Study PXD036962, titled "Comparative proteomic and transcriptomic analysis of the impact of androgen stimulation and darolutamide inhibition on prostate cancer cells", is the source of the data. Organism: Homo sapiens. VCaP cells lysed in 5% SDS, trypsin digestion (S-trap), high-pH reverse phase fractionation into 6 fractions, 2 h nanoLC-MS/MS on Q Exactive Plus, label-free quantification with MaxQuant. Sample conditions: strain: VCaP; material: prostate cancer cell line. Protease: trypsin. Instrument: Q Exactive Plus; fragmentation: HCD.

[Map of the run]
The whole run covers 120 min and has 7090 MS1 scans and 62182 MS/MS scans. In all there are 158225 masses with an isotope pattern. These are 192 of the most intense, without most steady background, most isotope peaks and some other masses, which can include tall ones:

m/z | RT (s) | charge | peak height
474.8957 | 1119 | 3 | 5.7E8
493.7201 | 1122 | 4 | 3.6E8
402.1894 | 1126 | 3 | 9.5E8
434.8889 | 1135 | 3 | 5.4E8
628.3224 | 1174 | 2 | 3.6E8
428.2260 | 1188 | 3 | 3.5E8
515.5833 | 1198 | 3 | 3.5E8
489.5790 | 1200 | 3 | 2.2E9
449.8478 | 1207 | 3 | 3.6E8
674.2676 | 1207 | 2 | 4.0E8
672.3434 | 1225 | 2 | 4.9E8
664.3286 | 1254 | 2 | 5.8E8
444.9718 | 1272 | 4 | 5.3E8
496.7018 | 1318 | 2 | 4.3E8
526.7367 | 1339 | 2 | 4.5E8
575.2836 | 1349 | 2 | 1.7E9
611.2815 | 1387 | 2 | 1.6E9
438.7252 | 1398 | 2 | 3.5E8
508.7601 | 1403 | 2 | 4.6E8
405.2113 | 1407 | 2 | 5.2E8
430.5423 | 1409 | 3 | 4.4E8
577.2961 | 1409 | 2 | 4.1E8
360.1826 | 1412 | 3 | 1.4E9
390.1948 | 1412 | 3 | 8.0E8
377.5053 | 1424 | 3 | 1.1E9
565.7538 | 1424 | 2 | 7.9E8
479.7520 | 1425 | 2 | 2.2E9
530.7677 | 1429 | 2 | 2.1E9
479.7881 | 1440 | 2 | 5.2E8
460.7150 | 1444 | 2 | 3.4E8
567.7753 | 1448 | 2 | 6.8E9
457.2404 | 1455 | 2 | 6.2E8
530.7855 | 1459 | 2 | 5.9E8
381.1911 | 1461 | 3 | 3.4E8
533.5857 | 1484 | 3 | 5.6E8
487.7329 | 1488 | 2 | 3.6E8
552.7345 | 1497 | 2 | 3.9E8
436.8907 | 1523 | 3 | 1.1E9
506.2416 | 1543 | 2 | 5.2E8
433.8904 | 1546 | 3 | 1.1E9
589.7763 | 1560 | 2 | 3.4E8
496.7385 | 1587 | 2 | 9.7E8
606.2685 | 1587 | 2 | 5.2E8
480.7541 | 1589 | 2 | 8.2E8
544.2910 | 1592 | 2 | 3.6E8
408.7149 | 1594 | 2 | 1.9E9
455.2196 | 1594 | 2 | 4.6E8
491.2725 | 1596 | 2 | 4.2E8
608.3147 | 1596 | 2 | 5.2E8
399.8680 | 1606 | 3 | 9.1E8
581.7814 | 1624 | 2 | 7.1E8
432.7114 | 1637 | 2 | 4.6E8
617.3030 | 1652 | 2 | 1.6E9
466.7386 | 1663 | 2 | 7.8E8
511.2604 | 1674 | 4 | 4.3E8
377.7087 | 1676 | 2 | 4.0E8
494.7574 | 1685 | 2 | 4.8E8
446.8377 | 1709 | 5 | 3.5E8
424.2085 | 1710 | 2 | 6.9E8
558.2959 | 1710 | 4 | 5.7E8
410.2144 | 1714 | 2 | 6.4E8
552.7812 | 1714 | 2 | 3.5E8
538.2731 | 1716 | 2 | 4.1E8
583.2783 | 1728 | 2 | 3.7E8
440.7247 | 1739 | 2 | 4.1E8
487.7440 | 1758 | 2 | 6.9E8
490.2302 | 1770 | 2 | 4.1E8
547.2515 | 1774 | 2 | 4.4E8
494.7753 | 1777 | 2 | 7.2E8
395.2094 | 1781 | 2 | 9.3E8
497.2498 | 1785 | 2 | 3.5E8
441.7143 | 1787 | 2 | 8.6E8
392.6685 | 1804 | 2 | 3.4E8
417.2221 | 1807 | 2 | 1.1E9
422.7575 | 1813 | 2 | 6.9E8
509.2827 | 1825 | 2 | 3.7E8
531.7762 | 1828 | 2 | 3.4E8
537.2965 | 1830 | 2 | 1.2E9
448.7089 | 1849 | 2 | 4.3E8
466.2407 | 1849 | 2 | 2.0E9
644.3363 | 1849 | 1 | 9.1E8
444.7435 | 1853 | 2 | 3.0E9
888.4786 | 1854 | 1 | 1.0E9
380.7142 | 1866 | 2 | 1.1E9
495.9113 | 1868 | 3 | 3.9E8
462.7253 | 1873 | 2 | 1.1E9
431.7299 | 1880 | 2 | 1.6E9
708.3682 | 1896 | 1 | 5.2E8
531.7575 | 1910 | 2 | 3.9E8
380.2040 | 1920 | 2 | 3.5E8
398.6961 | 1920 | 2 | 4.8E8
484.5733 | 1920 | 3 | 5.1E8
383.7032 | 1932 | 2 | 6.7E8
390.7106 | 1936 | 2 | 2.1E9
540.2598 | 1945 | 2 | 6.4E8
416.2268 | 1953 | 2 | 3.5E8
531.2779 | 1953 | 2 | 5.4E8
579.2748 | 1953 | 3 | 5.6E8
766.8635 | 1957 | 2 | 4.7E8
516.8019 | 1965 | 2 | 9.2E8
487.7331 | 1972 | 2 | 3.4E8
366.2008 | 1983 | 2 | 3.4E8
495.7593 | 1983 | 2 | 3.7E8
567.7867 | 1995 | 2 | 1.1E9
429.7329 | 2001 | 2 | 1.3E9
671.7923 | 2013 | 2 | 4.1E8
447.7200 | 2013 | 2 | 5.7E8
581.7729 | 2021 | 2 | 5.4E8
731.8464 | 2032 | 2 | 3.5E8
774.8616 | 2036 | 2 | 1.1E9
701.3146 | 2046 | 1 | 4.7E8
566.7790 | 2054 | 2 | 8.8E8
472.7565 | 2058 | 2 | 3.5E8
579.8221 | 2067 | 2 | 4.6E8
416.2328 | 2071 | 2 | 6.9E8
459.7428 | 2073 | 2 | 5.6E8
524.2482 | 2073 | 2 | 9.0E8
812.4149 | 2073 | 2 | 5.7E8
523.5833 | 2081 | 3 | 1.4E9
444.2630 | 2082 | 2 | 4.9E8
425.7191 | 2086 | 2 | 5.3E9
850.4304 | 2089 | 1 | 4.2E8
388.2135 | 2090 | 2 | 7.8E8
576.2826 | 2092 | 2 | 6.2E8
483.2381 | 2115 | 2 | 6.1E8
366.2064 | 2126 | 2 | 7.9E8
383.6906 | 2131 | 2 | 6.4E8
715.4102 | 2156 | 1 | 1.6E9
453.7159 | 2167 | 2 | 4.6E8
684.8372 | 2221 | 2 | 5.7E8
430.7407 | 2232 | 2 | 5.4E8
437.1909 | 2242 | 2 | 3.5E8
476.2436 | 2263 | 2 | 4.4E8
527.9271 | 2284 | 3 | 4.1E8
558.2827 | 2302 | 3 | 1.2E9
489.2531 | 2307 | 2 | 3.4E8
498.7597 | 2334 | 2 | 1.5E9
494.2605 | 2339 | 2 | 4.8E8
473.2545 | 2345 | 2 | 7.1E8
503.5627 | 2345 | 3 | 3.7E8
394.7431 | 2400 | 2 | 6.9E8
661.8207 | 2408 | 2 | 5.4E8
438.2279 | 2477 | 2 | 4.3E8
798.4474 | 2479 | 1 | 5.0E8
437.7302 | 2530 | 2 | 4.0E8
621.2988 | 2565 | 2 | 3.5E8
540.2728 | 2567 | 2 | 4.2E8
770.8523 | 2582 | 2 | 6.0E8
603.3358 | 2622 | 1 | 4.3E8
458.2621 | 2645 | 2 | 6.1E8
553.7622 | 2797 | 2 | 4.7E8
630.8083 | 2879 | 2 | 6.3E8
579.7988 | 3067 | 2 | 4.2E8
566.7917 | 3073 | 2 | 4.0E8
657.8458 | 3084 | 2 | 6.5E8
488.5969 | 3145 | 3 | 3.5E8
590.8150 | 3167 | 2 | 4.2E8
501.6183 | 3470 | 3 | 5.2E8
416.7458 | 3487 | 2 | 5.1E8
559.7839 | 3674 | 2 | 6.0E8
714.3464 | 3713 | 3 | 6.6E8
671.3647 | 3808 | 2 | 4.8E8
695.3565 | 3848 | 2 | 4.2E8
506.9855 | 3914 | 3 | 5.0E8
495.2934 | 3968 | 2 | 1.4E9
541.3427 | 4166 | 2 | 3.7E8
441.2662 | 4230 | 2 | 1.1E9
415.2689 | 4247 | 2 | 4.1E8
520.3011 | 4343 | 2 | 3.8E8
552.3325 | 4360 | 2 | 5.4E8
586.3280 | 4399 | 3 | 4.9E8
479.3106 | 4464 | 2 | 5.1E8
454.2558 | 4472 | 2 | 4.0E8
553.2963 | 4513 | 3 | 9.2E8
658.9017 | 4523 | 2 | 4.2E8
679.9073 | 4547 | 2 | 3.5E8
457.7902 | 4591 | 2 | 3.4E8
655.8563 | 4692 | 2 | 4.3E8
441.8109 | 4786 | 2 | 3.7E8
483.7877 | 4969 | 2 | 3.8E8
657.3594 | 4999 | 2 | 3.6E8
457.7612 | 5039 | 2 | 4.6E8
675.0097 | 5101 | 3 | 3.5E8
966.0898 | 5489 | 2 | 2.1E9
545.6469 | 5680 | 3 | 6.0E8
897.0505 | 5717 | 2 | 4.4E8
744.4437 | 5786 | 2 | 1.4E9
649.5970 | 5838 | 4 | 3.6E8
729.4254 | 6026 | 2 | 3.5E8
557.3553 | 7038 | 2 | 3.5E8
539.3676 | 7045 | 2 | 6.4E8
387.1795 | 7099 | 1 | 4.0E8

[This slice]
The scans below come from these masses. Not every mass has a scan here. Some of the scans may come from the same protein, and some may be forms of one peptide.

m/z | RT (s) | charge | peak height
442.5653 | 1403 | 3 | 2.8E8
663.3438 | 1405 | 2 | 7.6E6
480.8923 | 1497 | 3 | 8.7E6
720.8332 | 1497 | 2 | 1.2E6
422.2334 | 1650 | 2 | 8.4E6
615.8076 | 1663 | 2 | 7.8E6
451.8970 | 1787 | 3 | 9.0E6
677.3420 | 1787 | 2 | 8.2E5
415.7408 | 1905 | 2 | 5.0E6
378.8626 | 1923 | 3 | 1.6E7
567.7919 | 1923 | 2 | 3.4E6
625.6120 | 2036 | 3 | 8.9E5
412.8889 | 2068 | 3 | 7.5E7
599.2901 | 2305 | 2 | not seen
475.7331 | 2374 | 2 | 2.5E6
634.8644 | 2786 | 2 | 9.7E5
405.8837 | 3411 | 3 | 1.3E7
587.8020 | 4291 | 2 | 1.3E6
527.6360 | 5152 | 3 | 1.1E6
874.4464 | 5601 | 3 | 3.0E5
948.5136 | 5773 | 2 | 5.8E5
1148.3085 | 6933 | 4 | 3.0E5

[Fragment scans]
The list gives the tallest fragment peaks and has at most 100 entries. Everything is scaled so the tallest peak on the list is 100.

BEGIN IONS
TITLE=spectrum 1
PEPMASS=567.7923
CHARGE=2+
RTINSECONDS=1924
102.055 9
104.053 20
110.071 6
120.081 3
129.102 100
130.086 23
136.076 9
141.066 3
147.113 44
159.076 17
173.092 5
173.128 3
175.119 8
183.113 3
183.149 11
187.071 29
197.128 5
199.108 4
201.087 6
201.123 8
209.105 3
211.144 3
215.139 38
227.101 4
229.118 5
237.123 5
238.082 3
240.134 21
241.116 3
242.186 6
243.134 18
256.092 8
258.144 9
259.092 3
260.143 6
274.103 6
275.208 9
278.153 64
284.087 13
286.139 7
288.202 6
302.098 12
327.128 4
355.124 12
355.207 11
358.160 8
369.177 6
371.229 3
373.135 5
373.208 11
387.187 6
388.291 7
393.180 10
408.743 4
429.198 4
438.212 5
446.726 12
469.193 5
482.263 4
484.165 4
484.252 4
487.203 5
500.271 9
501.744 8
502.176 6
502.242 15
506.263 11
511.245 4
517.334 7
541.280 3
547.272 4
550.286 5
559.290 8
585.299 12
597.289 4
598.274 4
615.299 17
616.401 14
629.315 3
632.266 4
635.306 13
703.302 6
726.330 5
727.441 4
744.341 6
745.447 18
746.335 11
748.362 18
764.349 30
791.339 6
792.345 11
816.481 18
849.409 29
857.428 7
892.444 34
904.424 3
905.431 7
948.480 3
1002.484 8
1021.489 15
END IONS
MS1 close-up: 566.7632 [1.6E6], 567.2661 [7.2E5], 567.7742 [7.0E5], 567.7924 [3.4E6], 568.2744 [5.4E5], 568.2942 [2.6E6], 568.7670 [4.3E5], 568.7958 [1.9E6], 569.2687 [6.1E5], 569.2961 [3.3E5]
Best hit: IEKEELDMK [99%]
Protein: NudC domain-containing protein 1 (NUDCD1, Q96RS6)
Explained peaks:
ion	m/z
Imm-E	102.055
Imm-M	104.053
y1-H2O	129.102
y1-NH3	130.086
y1	147.113
a2	215.139
b2	243.134
y2-H2O	260.143
y2	278.153
int. ELD	358.160
int. EKE-H2O	369.177
b3	371.229
int. EKE	387.187
y3	393.180
y7-NH3++	438.212
y7++	446.726
b4-H2O	482.263
int. EELD	487.203
b4	500.271
y8-H2O++	502.242
y4	506.263
y8++	511.245
b5	629.315
y5	635.306
y6-H2O	746.335
y6	764.349
b7	857.428
y7	892.444
y8	1021.489
Likely also present: MPIEDSSPEK, 2+, precursor 566.76. Ions: y3 373.208, y5 547.272, y7 791.339, y8 904.424

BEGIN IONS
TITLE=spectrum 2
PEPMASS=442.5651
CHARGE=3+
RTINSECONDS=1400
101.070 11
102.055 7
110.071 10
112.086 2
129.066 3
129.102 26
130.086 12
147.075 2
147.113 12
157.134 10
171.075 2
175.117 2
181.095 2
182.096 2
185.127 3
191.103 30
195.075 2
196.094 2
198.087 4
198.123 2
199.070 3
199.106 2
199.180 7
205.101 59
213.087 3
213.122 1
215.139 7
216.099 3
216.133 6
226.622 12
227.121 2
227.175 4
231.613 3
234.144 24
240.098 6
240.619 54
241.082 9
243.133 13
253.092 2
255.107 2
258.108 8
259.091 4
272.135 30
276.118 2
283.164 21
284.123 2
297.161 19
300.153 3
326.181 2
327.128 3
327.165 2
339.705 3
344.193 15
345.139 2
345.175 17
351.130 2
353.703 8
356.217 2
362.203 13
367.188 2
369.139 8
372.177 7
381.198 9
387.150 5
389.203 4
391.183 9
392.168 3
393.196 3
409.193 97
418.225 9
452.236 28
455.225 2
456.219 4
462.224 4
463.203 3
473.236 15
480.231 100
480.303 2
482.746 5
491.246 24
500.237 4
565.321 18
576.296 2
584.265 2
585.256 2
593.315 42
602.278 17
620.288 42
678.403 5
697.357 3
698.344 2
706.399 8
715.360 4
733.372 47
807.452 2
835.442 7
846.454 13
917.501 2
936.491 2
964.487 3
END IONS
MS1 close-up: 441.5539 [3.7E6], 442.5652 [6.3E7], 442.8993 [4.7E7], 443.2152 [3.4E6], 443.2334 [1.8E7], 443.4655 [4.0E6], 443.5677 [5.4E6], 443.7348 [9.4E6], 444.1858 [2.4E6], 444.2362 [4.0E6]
Best hit: RDHALLEEQSK [99%]
Protein: Alpha-actinin-4 (ACTN4, O43707)
Explained peaks:
ion	m/z
Imm-Q	101.070
Imm-E	102.055
Imm-H	110.071
Imm-R-NH3	112.086
y1-H2O	129.102
y1-NH3	130.086
y1	147.113
int. AL-CO	157.134
int. AL	185.127
b3-H2O++	196.094
int. QS-H2O	198.087
int. LL-CO	199.180
b3++	205.101
int. LE-CO	215.139
int. QS	216.099
y2-H2O	216.133
int. LL	227.175
b4-H2O++	231.613
y2	234.144
int. EQ-H2O	240.098
b4++	240.619
int. EE-H2O	241.082
int. LE	243.133
int. DH	253.092
b2-NH3	255.107
int. EQ	258.108
int. EE	259.091
b2	272.135
b5++	297.161
int. EQS-H2O	327.128
y3-H2O	344.193
int. EQS	345.139
y3-NH3	345.175
b6++	353.703
int. LLE	356.217
y3	362.203
y6++	367.188
int. EEQ-H2O	369.139
int. LEE	372.177
a3	381.198
int. EEQ	387.150
b3-H2O	391.183
b3-NH3	392.168
b3	409.193
b7++	418.225
a4	452.236
b4-H2O	462.224
b4-NH3	463.203
y4-H2O	473.236
b4	480.231
b8++	482.746
y4	491.246
int. LEEQ	500.237
a5	565.321
b5	593.315
y5-H2O	602.278
y5	620.288
a6	678.403
b6	706.399
y6-H2O	715.360
y6	733.372
a7	807.452
b7	835.442
y7	846.454
y8	917.501
a8	936.491
b8	964.487

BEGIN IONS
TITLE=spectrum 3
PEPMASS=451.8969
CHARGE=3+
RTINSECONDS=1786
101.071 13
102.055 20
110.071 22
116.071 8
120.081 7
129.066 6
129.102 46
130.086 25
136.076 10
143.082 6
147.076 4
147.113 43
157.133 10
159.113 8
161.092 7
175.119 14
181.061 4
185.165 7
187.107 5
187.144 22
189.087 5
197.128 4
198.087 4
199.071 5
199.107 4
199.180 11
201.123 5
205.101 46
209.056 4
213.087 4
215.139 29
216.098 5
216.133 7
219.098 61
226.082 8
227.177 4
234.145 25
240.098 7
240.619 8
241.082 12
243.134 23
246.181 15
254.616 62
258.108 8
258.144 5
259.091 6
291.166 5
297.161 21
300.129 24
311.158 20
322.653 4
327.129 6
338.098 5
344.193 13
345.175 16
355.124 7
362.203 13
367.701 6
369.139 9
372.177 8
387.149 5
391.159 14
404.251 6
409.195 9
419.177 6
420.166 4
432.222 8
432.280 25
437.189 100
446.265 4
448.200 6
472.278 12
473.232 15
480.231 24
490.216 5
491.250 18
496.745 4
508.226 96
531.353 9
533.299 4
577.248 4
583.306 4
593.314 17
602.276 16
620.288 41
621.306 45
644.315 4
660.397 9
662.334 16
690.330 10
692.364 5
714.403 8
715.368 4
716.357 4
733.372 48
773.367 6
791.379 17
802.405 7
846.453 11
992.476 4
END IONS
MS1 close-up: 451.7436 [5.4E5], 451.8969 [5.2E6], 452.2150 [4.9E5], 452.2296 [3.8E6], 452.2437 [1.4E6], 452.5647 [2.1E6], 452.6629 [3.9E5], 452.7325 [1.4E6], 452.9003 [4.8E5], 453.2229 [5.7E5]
Relative to scan 2, this peptide measures about 28.00 Da heavier. Shared peaks include scan 2's y1, y2, y3, y4, y5, y6 and y7. Moved by the same mass, divided by the ion's charge: scan 2's b2 to 300.129, b3 to 437.189, b3++ to 219.098, b4 to 508.226, b4++ to 254.616.
Best hit: (fo)-RDHALLEEQSK [90%]
Protein: Alpha-actinin-4 (ACTN4, O43707)
Explained peaks:
ion	m/z
Imm-Q	101.071
Imm-E	102.055
Imm-H	110.071
y1-H2O	129.102
y1-NH3	130.086
y1	147.113
int. QS-H2O	198.087
int. LL-CO	199.180
int. LE-CO	215.139
int. QS	216.098
y2-H2O	216.133
b3++	219.098
int. LL	227.177
y2	234.145
int. EQ-H2O	240.098
int. EE-H2O	241.082
int. LE	243.134
b4++	254.616
int. EQ	258.108
int. EE	259.091
b2	300.129
b5++	311.158
y3-H2O	344.193
y3-NH3	345.175
y3	362.203
b6++	367.701
int. EEQ-H2O	369.139
int. LEE	372.177
int. EEQ	387.149
a3	409.195
b3-H2O	419.177
b3-NH3	420.166
b7++	432.222
b3	437.189
y4-H2O	473.232
a4	480.231
b4-H2O	490.216
y4	491.250
b8++	496.745
b4	508.226
a5	593.314
y5-H2O	602.276
y5	620.288
b5	621.306
y6-H2O	715.368
y6	733.372
y7	846.453
b8	992.476

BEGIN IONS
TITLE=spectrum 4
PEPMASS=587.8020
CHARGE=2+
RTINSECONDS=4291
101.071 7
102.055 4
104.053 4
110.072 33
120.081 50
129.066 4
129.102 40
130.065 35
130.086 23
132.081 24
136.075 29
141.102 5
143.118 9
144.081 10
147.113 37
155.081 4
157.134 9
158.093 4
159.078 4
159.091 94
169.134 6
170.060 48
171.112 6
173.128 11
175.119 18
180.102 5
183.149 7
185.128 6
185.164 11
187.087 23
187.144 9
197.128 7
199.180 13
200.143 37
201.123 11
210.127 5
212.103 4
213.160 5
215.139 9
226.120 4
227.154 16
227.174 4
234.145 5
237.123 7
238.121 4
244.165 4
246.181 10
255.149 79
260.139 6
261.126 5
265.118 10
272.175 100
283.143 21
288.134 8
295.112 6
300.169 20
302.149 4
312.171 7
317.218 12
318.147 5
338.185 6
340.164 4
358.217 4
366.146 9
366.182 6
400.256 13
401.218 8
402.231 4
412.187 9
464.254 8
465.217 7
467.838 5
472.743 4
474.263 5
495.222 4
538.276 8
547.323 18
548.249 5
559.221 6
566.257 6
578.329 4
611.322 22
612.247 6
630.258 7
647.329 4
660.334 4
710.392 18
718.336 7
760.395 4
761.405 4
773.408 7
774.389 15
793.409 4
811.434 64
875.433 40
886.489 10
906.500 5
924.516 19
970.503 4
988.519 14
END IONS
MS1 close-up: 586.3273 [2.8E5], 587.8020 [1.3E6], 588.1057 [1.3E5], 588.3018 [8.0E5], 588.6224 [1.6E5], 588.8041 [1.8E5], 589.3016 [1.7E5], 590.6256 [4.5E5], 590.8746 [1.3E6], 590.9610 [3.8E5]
Best hit: WLTYFM(ox)AVK [99%]
Protein: ATP-dependent RNA helicase DHX30 (DHX30, Q7L2E3)
Explained peaks:
ion	m/z
Imm-M	104.053
Imm-F	120.081
y1-H2O	129.102
y1-NH3	130.086
Imm-Y	136.075
y1	147.113
Imm-W	159.091
y2	246.181
a2	272.175
b2	300.169
y3	317.218
int. M(ox)AV	318.147
int. FM(ox)A	366.146
y4-CH4SO	400.256
b3	401.218
int. TYF	412.187
y4	464.254
int. FM(ox)AV	465.217
y5-CH4SO	547.323
int. TYFM(ox)	559.221
y5	611.322
y6	774.389
y7-CH4SO	811.434
y7	875.433
y8-CH4SO	924.516
y8-H2O	970.503
y8	988.519

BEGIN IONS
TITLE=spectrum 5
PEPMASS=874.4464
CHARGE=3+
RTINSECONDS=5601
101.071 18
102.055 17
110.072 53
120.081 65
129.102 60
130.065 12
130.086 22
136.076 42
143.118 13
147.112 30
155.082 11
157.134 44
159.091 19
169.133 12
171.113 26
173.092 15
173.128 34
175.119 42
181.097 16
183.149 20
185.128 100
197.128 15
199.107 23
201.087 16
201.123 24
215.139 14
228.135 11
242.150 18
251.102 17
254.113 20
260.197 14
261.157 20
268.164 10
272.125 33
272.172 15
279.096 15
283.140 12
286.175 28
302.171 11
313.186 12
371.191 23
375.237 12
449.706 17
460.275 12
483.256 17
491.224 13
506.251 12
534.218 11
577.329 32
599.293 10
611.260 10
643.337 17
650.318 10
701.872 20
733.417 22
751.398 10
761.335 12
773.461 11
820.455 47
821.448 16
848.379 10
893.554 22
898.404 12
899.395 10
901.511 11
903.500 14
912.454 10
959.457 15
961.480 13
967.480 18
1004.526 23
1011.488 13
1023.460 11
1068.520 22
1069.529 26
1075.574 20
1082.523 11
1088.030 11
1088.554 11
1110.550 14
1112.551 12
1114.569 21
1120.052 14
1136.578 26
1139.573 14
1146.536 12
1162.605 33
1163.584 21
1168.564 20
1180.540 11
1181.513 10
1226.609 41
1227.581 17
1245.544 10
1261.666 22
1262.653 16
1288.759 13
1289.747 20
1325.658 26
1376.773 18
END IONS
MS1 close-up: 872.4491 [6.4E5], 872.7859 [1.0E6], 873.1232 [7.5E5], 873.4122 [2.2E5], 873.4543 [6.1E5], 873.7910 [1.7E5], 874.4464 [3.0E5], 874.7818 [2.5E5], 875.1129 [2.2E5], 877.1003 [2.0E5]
Best hit: LATPTYGDLNHLVSATM(ox)SGVTTSLR [99%]
Protein: Tubulin beta-3 chain (TUBB3, Q13509)
Explained peaks:
ion	m/z
Imm-H	110.072
Imm-Y	136.076
a2	157.134
y1	175.119
b2	185.128
b3-H2O	268.164
b3	286.175
int. VTT	302.171
int. ATPT	371.191
y3	375.237
int. PTYGD	534.218
y5	577.329
y7	733.417
y8	820.455
y9	967.480
y10	1068.520
y20++	1069.529
y11-CH4SO	1075.574
y21++	1120.052
y22-CH4SO++	1136.578
y11	1139.573
y12-CH4SO	1162.605
y22++	1168.564
y12	1226.609
y13-CH4SO	1261.666
y13	1325.658

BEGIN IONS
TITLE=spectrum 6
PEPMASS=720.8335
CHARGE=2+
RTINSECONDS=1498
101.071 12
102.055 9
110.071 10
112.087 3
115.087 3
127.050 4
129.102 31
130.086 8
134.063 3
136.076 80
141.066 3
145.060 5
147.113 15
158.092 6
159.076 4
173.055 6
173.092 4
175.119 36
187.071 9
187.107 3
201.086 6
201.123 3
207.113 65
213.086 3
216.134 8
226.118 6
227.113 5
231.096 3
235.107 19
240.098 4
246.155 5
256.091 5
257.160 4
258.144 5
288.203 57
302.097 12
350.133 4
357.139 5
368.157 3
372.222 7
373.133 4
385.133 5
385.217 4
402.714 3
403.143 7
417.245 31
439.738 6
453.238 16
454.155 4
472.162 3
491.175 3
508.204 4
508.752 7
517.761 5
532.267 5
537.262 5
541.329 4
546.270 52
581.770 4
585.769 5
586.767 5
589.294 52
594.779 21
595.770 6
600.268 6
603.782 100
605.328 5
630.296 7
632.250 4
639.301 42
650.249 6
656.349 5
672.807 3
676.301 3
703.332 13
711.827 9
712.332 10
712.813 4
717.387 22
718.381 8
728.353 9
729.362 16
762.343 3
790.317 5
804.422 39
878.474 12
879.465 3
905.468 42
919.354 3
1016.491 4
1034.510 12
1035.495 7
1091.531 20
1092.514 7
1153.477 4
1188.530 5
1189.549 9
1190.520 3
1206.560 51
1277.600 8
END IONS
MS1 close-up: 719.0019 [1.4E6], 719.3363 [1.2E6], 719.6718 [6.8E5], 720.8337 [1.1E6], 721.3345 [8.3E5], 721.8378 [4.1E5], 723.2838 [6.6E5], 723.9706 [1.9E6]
Best hit: YAN(deam)GETSKGDELR [99%]
Protein: Zinc finger MYM-type protein 3 (ZMYM3, Q14202)
Explained peaks:
ion	m/z
Imm-E	102.055
Imm-R-NH3	112.087
Imm-Y	136.076
int. N(deam)G-CO	145.060
y1-NH3	158.092
int. AN(deam)-CO	159.076
int. N(deam)G	173.055
y1	175.119
int. AN(deam)	187.071
a2	207.113
int. ET-H2O	213.086
int. SK	216.134
int. ET	231.096
b2	235.107
y2	288.203
int. N(deam)GE	302.097
b3	350.133
int. AN(deam)GE	373.133
y7++	402.714
int. N(deam)GET	403.143
y3	417.245
y8++	453.238
y9-H2O++	508.752
y9++	517.761
y4	532.267
y10-H2O++	537.262
y10++	546.270
y5	589.294
y11-H2O++	594.779
y11++	603.782
y12-H2O++	630.296
y12++	639.301
parent-H2O++	711.827
parent-H2O++ M+1	712.332
y6	717.387
y7	804.422
y8	905.468
y9-H2O	1016.491
y9	1034.510
y10	1091.531
y11	1206.560
y12	1277.600

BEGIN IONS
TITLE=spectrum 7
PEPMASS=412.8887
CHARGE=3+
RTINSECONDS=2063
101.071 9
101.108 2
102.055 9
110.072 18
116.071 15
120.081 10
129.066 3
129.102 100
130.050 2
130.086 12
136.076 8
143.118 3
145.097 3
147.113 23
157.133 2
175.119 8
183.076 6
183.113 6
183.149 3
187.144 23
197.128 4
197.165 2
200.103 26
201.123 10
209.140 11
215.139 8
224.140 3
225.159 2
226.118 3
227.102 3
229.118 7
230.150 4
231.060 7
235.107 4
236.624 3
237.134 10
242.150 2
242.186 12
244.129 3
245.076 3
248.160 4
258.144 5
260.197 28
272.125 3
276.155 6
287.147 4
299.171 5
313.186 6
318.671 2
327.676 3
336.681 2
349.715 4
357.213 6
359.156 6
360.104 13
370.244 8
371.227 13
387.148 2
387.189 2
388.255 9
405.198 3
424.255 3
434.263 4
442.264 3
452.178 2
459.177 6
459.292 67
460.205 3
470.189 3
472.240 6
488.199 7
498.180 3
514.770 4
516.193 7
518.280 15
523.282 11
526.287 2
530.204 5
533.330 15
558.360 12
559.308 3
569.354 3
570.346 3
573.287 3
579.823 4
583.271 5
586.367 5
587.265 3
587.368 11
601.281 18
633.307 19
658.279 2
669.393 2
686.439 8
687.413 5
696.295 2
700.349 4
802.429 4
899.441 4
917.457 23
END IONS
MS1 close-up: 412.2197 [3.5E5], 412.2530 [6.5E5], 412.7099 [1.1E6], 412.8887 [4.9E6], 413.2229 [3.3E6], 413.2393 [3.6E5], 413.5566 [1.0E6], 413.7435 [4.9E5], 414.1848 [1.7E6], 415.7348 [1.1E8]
Best hit: LTQEEIKM(ox)TK [85%]; none of these [15%]
Protein: WD repeat-containing protein 87 (WDR87, Q6ZQQ6)
Explained peaks:
ion	m/z
Imm-Q	101.071
Imm-K	101.108
Imm-E	102.055
y2-NH3++	116.071
y1-H2O	129.102
y1-NH3	130.086
y1	147.113
a2	187.144
b2-H2O	197.128
b2	215.139
y2-H2O	230.150
y2	248.160
y4-CH4SO	459.292
b4	472.240
a5	573.287
b5-H2O	583.271
b5	601.281

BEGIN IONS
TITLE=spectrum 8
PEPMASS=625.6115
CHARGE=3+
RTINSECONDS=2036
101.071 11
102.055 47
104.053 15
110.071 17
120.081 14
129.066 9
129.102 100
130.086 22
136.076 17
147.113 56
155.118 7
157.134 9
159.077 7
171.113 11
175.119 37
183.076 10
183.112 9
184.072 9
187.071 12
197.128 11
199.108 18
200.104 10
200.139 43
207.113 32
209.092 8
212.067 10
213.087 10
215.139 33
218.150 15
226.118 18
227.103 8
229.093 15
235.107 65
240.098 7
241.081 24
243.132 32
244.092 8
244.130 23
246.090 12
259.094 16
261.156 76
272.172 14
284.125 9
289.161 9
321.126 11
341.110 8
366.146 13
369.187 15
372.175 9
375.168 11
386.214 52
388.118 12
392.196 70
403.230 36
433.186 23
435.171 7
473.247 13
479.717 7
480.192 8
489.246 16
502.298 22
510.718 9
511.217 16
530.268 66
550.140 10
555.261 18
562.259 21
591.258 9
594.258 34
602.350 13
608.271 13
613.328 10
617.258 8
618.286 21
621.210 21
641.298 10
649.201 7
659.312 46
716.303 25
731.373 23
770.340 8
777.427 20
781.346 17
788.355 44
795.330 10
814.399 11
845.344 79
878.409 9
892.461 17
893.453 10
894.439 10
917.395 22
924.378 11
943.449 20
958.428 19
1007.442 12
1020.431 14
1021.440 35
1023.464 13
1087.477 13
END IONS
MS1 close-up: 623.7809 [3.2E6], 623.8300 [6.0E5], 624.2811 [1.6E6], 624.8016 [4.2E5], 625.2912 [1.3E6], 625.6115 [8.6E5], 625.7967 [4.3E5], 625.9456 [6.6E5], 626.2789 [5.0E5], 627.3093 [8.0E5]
Best hit: RM(ox)EPGEELEEEGSPGGR [99%]
Protein: UPF0696 protein C11orf68 (C11orf68, Q9H3H3)
Explained peaks:
ion	m/z
Imm-E	102.055
Imm-M	104.053
y1	175.119
int. EPG	284.125
y3	289.161
y4-NH3	369.187
int. EEL	372.175
y4	386.214
b3	433.186
y5	473.247
b8++	479.717
y6	530.268
y7-H2O	641.298
y7	659.312
b6	716.303
y8-H2O	770.340
b7-CH4SO	781.346
y8	788.355
b7	845.344
y9	917.395
b8	958.428
b9	1087.477

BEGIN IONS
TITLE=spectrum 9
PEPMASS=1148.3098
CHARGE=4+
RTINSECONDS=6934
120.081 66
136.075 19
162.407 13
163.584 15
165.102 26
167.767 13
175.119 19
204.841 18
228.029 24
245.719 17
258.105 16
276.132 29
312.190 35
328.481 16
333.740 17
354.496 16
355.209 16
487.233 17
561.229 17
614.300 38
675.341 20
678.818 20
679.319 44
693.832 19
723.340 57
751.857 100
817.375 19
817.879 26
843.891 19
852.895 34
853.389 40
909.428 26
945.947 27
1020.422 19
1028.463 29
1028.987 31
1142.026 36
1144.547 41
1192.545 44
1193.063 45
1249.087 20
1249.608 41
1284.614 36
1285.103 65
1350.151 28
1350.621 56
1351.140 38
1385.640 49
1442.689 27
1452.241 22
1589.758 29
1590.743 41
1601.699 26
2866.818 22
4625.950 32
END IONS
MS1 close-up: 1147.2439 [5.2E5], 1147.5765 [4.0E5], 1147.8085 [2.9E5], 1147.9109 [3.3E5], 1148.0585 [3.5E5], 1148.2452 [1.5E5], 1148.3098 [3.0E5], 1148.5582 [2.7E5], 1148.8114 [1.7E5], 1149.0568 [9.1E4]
Best hit: unassigned

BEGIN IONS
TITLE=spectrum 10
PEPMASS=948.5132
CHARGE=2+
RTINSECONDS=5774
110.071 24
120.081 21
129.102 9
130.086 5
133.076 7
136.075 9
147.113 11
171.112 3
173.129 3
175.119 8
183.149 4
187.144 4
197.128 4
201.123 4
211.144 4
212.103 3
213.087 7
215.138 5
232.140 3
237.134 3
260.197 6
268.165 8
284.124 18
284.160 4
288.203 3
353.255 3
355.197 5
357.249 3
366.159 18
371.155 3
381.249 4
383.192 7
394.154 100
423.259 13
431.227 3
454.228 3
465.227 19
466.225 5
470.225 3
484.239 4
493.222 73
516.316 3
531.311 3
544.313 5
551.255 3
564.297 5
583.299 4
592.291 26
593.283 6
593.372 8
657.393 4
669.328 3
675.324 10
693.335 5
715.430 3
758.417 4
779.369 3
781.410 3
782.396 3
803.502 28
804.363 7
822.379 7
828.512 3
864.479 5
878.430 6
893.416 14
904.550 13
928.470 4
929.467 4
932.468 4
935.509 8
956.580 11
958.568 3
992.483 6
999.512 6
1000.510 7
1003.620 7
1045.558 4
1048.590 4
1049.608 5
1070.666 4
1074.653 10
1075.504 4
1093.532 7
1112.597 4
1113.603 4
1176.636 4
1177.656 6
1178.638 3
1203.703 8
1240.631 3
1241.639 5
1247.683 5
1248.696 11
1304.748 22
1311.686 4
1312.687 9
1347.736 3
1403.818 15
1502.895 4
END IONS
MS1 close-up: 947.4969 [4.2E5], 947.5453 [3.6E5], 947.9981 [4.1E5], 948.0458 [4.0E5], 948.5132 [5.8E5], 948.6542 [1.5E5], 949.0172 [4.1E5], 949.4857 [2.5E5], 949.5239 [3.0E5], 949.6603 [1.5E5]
Best hit: C(pyrocam)LHVVTEAVTPLGIYLK [70%]; none of these [30%]
Protein: N-terminal kinase-like protein (SCYL1, Q96KG9), if the peptide is right
Explained peaks:
ion	m/z
Imm-H	110.071
y1-H2O	129.102
y1-NH3	130.086
Imm-Y	136.075
y1	147.113
int. AV	171.112
int. VT-CO	173.129
int. PL-CO	183.149
int. VT	201.123
int. PL	211.144
int. HV	237.134
y2	260.197
int. PLG	268.165
a3	366.159
int. PLGI	381.249
b3	394.154
y3	423.259
a4	465.227
b4	493.222
int. PLGIY	544.313
a5	564.297
b5	592.291
y5	593.372
int. PLGIYL	657.393
b6-H2O	675.324
b6	693.335
y7	803.502
b7-H2O	804.363
b7	822.379
b8	893.416
y8	904.550
b9	992.483
y9	1003.620
y10	1074.653
b10	1093.532
y11	1203.703
y12	1304.748
y13	1403.818
y14	1502.895

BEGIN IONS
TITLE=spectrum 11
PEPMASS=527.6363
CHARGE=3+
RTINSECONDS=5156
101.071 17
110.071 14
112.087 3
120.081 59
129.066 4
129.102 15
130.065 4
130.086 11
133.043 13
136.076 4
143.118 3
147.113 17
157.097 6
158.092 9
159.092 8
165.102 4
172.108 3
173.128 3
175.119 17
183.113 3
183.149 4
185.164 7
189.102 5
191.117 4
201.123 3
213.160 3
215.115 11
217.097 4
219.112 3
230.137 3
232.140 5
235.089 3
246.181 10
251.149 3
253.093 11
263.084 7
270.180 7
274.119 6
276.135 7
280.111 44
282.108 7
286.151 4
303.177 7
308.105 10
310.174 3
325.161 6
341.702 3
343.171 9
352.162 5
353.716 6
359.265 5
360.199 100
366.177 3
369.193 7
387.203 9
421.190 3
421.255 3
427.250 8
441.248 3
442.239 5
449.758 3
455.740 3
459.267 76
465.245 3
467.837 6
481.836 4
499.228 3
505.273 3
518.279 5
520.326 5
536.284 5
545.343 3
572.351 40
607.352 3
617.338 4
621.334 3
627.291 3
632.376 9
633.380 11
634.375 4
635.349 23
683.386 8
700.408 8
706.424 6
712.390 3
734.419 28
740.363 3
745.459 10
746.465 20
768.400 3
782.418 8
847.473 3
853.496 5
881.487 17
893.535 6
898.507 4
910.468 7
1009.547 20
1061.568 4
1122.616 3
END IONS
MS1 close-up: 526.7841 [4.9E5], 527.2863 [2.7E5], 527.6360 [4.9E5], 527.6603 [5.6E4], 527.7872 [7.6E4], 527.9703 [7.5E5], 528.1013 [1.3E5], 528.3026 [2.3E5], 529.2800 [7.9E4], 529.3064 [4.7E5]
Best hit: VGLIHDVFQLVGAGR [99%]
Protein: Endoplasmic reticulum aminopeptidase 2 (ERAP2, Q6P179)
Explained peaks:
ion	m/z
Imm-Q	101.071
Imm-H	110.071
Imm-R-NH3	112.087
Imm-F	120.081
int. GA	129.066
a2	129.102
b2	157.097
y1-NH3	158.092
y1	175.119
int. LV-CO	185.164
int. LV	213.160
y2-NH3	215.115
y5++	230.137
y2	232.140
int. IH	251.149
int. HD	253.093
b3	270.180
int. FQ	276.135
y3-NH3	286.151
y3	303.177
y4-NH3	343.171
int. HDV	352.162
y4	360.199
int. IHD	366.177
int. GLIH	421.255
b8++	441.248
y5-NH3	442.239
y5	459.267
int. IHDV	465.245
int. HDVF	499.228
b9++	505.273
b5	520.326
y6	572.351
a6	607.352
b6-H2O	617.338
b6	635.349
y7-NH3	683.386
y7	700.408
a7	706.424
b7	734.419
y8	847.473
a8	853.496
b8	881.487
b9	1009.547
y10	1061.568
Likely also present: C(cam)FLSWLVK, 2+, precursor 526.78. Ions: y1 147.113, y2 246.181, b2 308.105, y3 359.265, b3 421.190, y4 545.343, y5 632.376, y6 745.459

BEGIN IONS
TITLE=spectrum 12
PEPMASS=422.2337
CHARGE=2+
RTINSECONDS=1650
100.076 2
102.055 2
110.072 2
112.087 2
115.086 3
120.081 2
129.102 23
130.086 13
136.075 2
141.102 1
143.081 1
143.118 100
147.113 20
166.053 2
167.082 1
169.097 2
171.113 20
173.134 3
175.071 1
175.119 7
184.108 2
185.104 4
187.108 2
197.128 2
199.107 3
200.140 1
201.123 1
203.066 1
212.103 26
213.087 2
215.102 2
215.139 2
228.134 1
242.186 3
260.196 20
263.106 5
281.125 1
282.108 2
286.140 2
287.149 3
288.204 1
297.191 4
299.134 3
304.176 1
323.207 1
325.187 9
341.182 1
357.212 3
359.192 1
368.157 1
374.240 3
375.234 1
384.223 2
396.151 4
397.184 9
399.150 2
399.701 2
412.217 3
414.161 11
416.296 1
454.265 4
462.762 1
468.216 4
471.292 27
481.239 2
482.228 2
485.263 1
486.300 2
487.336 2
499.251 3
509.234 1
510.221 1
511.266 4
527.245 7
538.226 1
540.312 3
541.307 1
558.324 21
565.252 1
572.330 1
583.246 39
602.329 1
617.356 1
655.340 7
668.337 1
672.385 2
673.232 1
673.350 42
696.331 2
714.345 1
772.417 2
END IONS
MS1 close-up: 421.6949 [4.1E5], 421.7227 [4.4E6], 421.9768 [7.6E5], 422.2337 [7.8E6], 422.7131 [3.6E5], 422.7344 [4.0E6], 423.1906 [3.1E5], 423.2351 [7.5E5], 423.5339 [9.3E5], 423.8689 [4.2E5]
Best hit: AVDSPNIK [99%]
Protein: ATP-dependent RNA helicase DHX30 (DHX30, Q7L2E3)
Explained peaks:
ion	m/z
y1-H2O	129.102
y1-NH3	130.086
a2	143.118
y1	147.113
b2	171.113
int. DS-CO	175.071
int. PN-CO	184.108
int. VD-CO	187.108
int. NI-CO	200.140
int. DS	203.066
int. PN	212.103
int. VD	215.102
int. NI	228.134
y2-H2O	242.186
y2	260.196
int. SPN-H2O	281.125
b3	286.140
int. SPN	299.134
int. PNI	325.187
y3-NH3	357.212
y3	374.240
int. SPNI	412.217
int. DSPN	414.161
y4-NH3	454.265
y4	471.292
y5-H2O	540.312
y5	558.324
y6-H2O	655.340
y6	673.350
y7	772.417

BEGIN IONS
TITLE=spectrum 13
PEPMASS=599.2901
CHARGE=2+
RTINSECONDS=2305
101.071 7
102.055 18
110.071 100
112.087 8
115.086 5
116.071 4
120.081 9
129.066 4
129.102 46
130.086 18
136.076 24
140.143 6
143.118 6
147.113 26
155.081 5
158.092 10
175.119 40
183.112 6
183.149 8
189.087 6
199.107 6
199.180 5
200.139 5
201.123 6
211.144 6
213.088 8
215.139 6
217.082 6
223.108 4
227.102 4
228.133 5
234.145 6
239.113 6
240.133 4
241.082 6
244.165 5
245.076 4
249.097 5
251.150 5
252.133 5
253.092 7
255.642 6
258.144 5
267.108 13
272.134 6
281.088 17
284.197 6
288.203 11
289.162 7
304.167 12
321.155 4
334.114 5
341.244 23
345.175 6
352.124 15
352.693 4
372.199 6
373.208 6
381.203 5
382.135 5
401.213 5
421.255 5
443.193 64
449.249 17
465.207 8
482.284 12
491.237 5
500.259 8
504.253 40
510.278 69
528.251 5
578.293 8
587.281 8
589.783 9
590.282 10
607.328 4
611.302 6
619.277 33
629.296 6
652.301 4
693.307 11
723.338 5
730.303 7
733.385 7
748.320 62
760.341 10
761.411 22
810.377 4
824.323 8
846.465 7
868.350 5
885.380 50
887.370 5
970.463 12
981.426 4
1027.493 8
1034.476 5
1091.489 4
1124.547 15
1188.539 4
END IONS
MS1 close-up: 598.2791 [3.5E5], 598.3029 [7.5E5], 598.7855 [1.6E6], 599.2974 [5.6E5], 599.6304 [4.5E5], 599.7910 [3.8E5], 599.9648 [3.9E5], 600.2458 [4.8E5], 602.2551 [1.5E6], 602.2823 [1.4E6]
Against scan 3, the neutral mass is about 156.10 Da lighter. The peaks in common include scan 3's y1 and y2. Moved by the same mass: scan 3's b3 to 281.088 (b2 here), b4 to 352.124 (b3 here), b5 to 465.207 (b4 here).
Best hit: (fo)-DHALLEEQSK [55%]; none of these [45%]
Protein: Alpha-actinin-4 (ACTN4, O43707), if the peptide is right
Explained peaks:
ion	m/z
Imm-Q	101.071
Imm-E	102.055
Imm-H	110.071
y1-H2O	129.102
y1-NH3	130.086
y1	147.113
y2	234.145
a2	253.092
b2	281.088
b3-H2O	334.114
y3-NH3	345.175
b3	352.124
b4	465.207
b5	578.293
parent-H2O++	590.282

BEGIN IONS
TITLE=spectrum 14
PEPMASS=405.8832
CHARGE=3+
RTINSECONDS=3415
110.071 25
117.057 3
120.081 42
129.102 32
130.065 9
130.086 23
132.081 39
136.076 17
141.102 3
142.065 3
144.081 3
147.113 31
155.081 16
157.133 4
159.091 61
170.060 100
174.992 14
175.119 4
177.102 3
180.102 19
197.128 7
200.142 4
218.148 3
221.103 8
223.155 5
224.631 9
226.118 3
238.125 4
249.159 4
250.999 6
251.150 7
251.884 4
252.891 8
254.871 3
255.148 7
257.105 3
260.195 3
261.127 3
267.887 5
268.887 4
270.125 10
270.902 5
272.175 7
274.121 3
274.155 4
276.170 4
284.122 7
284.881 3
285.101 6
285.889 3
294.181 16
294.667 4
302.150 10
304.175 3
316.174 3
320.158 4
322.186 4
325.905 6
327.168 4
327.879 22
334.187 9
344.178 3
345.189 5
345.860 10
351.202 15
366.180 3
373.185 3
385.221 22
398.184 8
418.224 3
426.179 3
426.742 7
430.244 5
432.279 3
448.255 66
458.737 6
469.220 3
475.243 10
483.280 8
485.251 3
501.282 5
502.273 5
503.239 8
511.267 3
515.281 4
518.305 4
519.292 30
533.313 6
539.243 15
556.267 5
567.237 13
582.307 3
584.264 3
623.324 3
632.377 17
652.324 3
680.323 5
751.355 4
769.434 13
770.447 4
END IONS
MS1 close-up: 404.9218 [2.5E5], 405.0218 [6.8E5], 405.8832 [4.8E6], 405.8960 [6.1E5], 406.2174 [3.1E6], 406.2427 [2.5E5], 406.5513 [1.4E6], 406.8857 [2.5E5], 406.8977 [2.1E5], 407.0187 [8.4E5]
Best hit: WLM(ox)HLAPGFK [99%]
Protein: UPF0696 protein C11orf68 (C11orf68, Q9H3H3)
Explained peaks:
ion	m/z
Imm-H	110.071
Imm-F	120.081
y1-H2O	129.102
y1-NH3	130.086
y1	147.113
Imm-W	159.091
y4++	224.631
int. APG	226.118
a2	272.175
y2-H2O	276.170
y2	294.181
int. PGF	302.150
int. HLA	322.186
y3	351.202
int. APGF	373.185
y7++	385.221
int. LM(ox)H	398.184
y8-CH4SO++	426.742
y4-H2O	430.244
y4	448.255
y8++	458.737
int. M(ox)HLA	469.220
y9-CH4SO++	483.280
int. LM(ox)HL	511.267
y9++	515.281
y5	519.292
a4	556.267
b4	584.264
y6	632.377
y7	769.434

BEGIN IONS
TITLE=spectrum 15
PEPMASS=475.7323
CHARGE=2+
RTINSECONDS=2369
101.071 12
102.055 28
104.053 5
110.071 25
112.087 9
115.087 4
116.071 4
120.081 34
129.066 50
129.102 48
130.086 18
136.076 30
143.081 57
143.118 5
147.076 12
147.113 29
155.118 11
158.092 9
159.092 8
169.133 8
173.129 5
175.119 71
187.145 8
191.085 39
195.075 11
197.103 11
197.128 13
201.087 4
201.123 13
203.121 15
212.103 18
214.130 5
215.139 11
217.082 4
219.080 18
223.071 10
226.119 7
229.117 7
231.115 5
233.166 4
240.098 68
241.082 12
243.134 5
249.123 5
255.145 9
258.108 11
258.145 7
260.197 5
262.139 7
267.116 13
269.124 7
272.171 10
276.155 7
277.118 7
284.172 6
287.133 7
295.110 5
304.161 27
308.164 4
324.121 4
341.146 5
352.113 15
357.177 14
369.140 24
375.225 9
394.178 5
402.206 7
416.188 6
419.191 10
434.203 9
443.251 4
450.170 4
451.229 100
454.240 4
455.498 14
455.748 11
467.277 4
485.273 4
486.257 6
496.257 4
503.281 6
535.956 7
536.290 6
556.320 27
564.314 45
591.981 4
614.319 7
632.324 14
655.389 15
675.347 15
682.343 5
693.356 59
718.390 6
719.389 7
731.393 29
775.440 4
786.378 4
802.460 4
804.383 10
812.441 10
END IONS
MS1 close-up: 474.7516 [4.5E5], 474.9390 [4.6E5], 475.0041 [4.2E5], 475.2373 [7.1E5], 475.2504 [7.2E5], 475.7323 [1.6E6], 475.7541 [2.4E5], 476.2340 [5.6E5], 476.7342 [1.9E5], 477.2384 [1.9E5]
Best hit: EQEIFER [80%]; EQELFER [15%]
Protein: WD repeat-containing protein 87 (WDR87, Q6ZQQ6) (or a close relative)
Explained peaks (first sequence):
ion	m/z
Imm-Q	101.071
a1	102.055
Imm-R-NH3	112.087
Imm-F	120.081
y1-NH3	158.092
y1	175.119
b2-H2O	240.098
b2-NH3	241.082
b2	258.108
y2-NH3	287.133
y2	304.161
b3-H2O	369.140
y6-H2O++	402.206
y3-NH3	434.203
y3	451.229
y4	564.314
y5-H2O	675.347
y5	693.356
y6-NH3	804.383
Likely also present: SMVEQLDK, 2+, precursor 475.24. Ions: y1 147.113, b2 219.080, y2 262.139, y3 375.225, y4 503.281, y5 632.324, y6 731.393

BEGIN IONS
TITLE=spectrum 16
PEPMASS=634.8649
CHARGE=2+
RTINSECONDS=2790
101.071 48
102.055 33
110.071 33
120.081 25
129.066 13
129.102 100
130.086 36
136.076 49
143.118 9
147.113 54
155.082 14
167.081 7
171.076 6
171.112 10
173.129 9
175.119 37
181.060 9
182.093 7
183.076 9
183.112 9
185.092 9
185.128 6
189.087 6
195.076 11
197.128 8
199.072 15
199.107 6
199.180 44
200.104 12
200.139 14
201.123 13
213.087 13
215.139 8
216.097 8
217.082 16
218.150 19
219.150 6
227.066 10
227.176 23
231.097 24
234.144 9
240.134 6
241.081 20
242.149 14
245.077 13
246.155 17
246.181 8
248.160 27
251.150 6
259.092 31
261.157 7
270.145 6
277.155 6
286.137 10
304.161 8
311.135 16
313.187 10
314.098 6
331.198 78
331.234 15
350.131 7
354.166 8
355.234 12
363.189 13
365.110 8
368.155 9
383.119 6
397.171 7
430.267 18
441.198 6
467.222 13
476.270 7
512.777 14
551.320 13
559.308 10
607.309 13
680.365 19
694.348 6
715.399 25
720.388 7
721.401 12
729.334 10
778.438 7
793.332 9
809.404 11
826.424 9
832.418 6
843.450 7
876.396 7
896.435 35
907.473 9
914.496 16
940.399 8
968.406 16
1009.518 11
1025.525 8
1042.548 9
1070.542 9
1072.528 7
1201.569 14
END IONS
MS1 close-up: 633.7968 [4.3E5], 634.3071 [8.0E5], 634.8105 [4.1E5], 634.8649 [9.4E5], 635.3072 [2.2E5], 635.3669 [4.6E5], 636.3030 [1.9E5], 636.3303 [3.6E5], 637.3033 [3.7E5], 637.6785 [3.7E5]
Best hit: LLQAQGVEVPSK [99%]
Protein: Eukaryotic translation initiation factor 5B (EIF5B, O60841)
Explained peaks:
ion	m/z
Imm-Q	101.071
Imm-E	102.055
y1-H2O	129.102
y1-NH3	130.086
y1	147.113
a2	199.180
b2	227.176
y2	234.144
int. GVE	286.137
y3-H2O	313.187
y3	331.198
b3	355.234
y4	430.267
y10-H2O++	512.777
y5	559.308
y7	715.399
y8-NH3	826.424
y8	843.450
y9	914.496
y10-NH3	1025.525
y10	1042.548
Likely also present: EELSEEGYLAK, 2+, precursor 634.31. Ions: y2 218.150, b2 259.092, y3 331.234, y5 551.320, y6 680.365, y7 809.404, y8 896.435, y9 1009.518

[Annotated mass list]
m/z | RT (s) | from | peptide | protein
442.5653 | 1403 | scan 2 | RDHALLEEQSK | ACTN4
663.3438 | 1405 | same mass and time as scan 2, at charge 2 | RDHALLEEQSK | ACTN4
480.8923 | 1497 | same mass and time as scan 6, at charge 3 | YAN(deam)GETSKGDELR | ZMYM3
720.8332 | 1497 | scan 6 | YAN(deam)GETSKGDELR | ZMYM3
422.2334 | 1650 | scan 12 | AVDSPNIK | DHX30
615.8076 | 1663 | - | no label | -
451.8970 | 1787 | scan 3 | (fo)-RDHALLEEQSK | ACTN4
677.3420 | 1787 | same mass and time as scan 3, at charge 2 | (fo)-RDHALLEEQSK | ACTN4
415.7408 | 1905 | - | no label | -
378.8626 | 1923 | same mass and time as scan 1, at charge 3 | IEKEELDMK | NUDCD1
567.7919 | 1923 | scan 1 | IEKEELDMK | NUDCD1
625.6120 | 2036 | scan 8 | RM(ox)EPGEELEEEGSPGGR | C11orf68
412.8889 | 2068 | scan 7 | LTQEEIKM(ox)TK | WDR87
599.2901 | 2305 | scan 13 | (fo)-DHALLEEQSK (uncertain) | ACTN4, if the peptide is right
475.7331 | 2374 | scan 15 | EQEIFER (I or L uncertain) | WDR87 (or a close relative)
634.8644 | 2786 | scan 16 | LLQAQGVEVPSK | EIF5B
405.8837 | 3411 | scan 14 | WLM(ox)HLAPGFK | C11orf68
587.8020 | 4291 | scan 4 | WLTYFM(ox)AVK | DHX30
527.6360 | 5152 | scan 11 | VGLIHDVFQLVGAGR | ERAP2
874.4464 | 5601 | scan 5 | LATPTYGDLNHLVSATM(ox)SGVTTSLR | TUBB3
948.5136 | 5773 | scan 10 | C(pyrocam)LHVVTEAVTPLGIYLK (uncertain) | SCYL1, if the peptide is right
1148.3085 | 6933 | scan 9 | no label | -

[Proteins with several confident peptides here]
- Scans 4 and 12: 2 peptides of ATP-dependent RNA helicase DHX30 (DHX30, Q7L2E3). These scans cover residues 839-846 and 1073-1081 of its 1194 residues.
- Scans 7 and 15: 2 peptides of WD repeat-containing protein 87 (WDR87, Q6ZQQ6). These scans cover residues 2002-2008 and 2090-2099 of its 2873 residues. 1 of the peptides could also come from a close relative.
- Scans 8 and 14: 2 peptides of UPF0696 protein C11orf68 (C11orf68, Q9H3H3). These scans cover residues 41-57 and 170-179 of its 292 residues.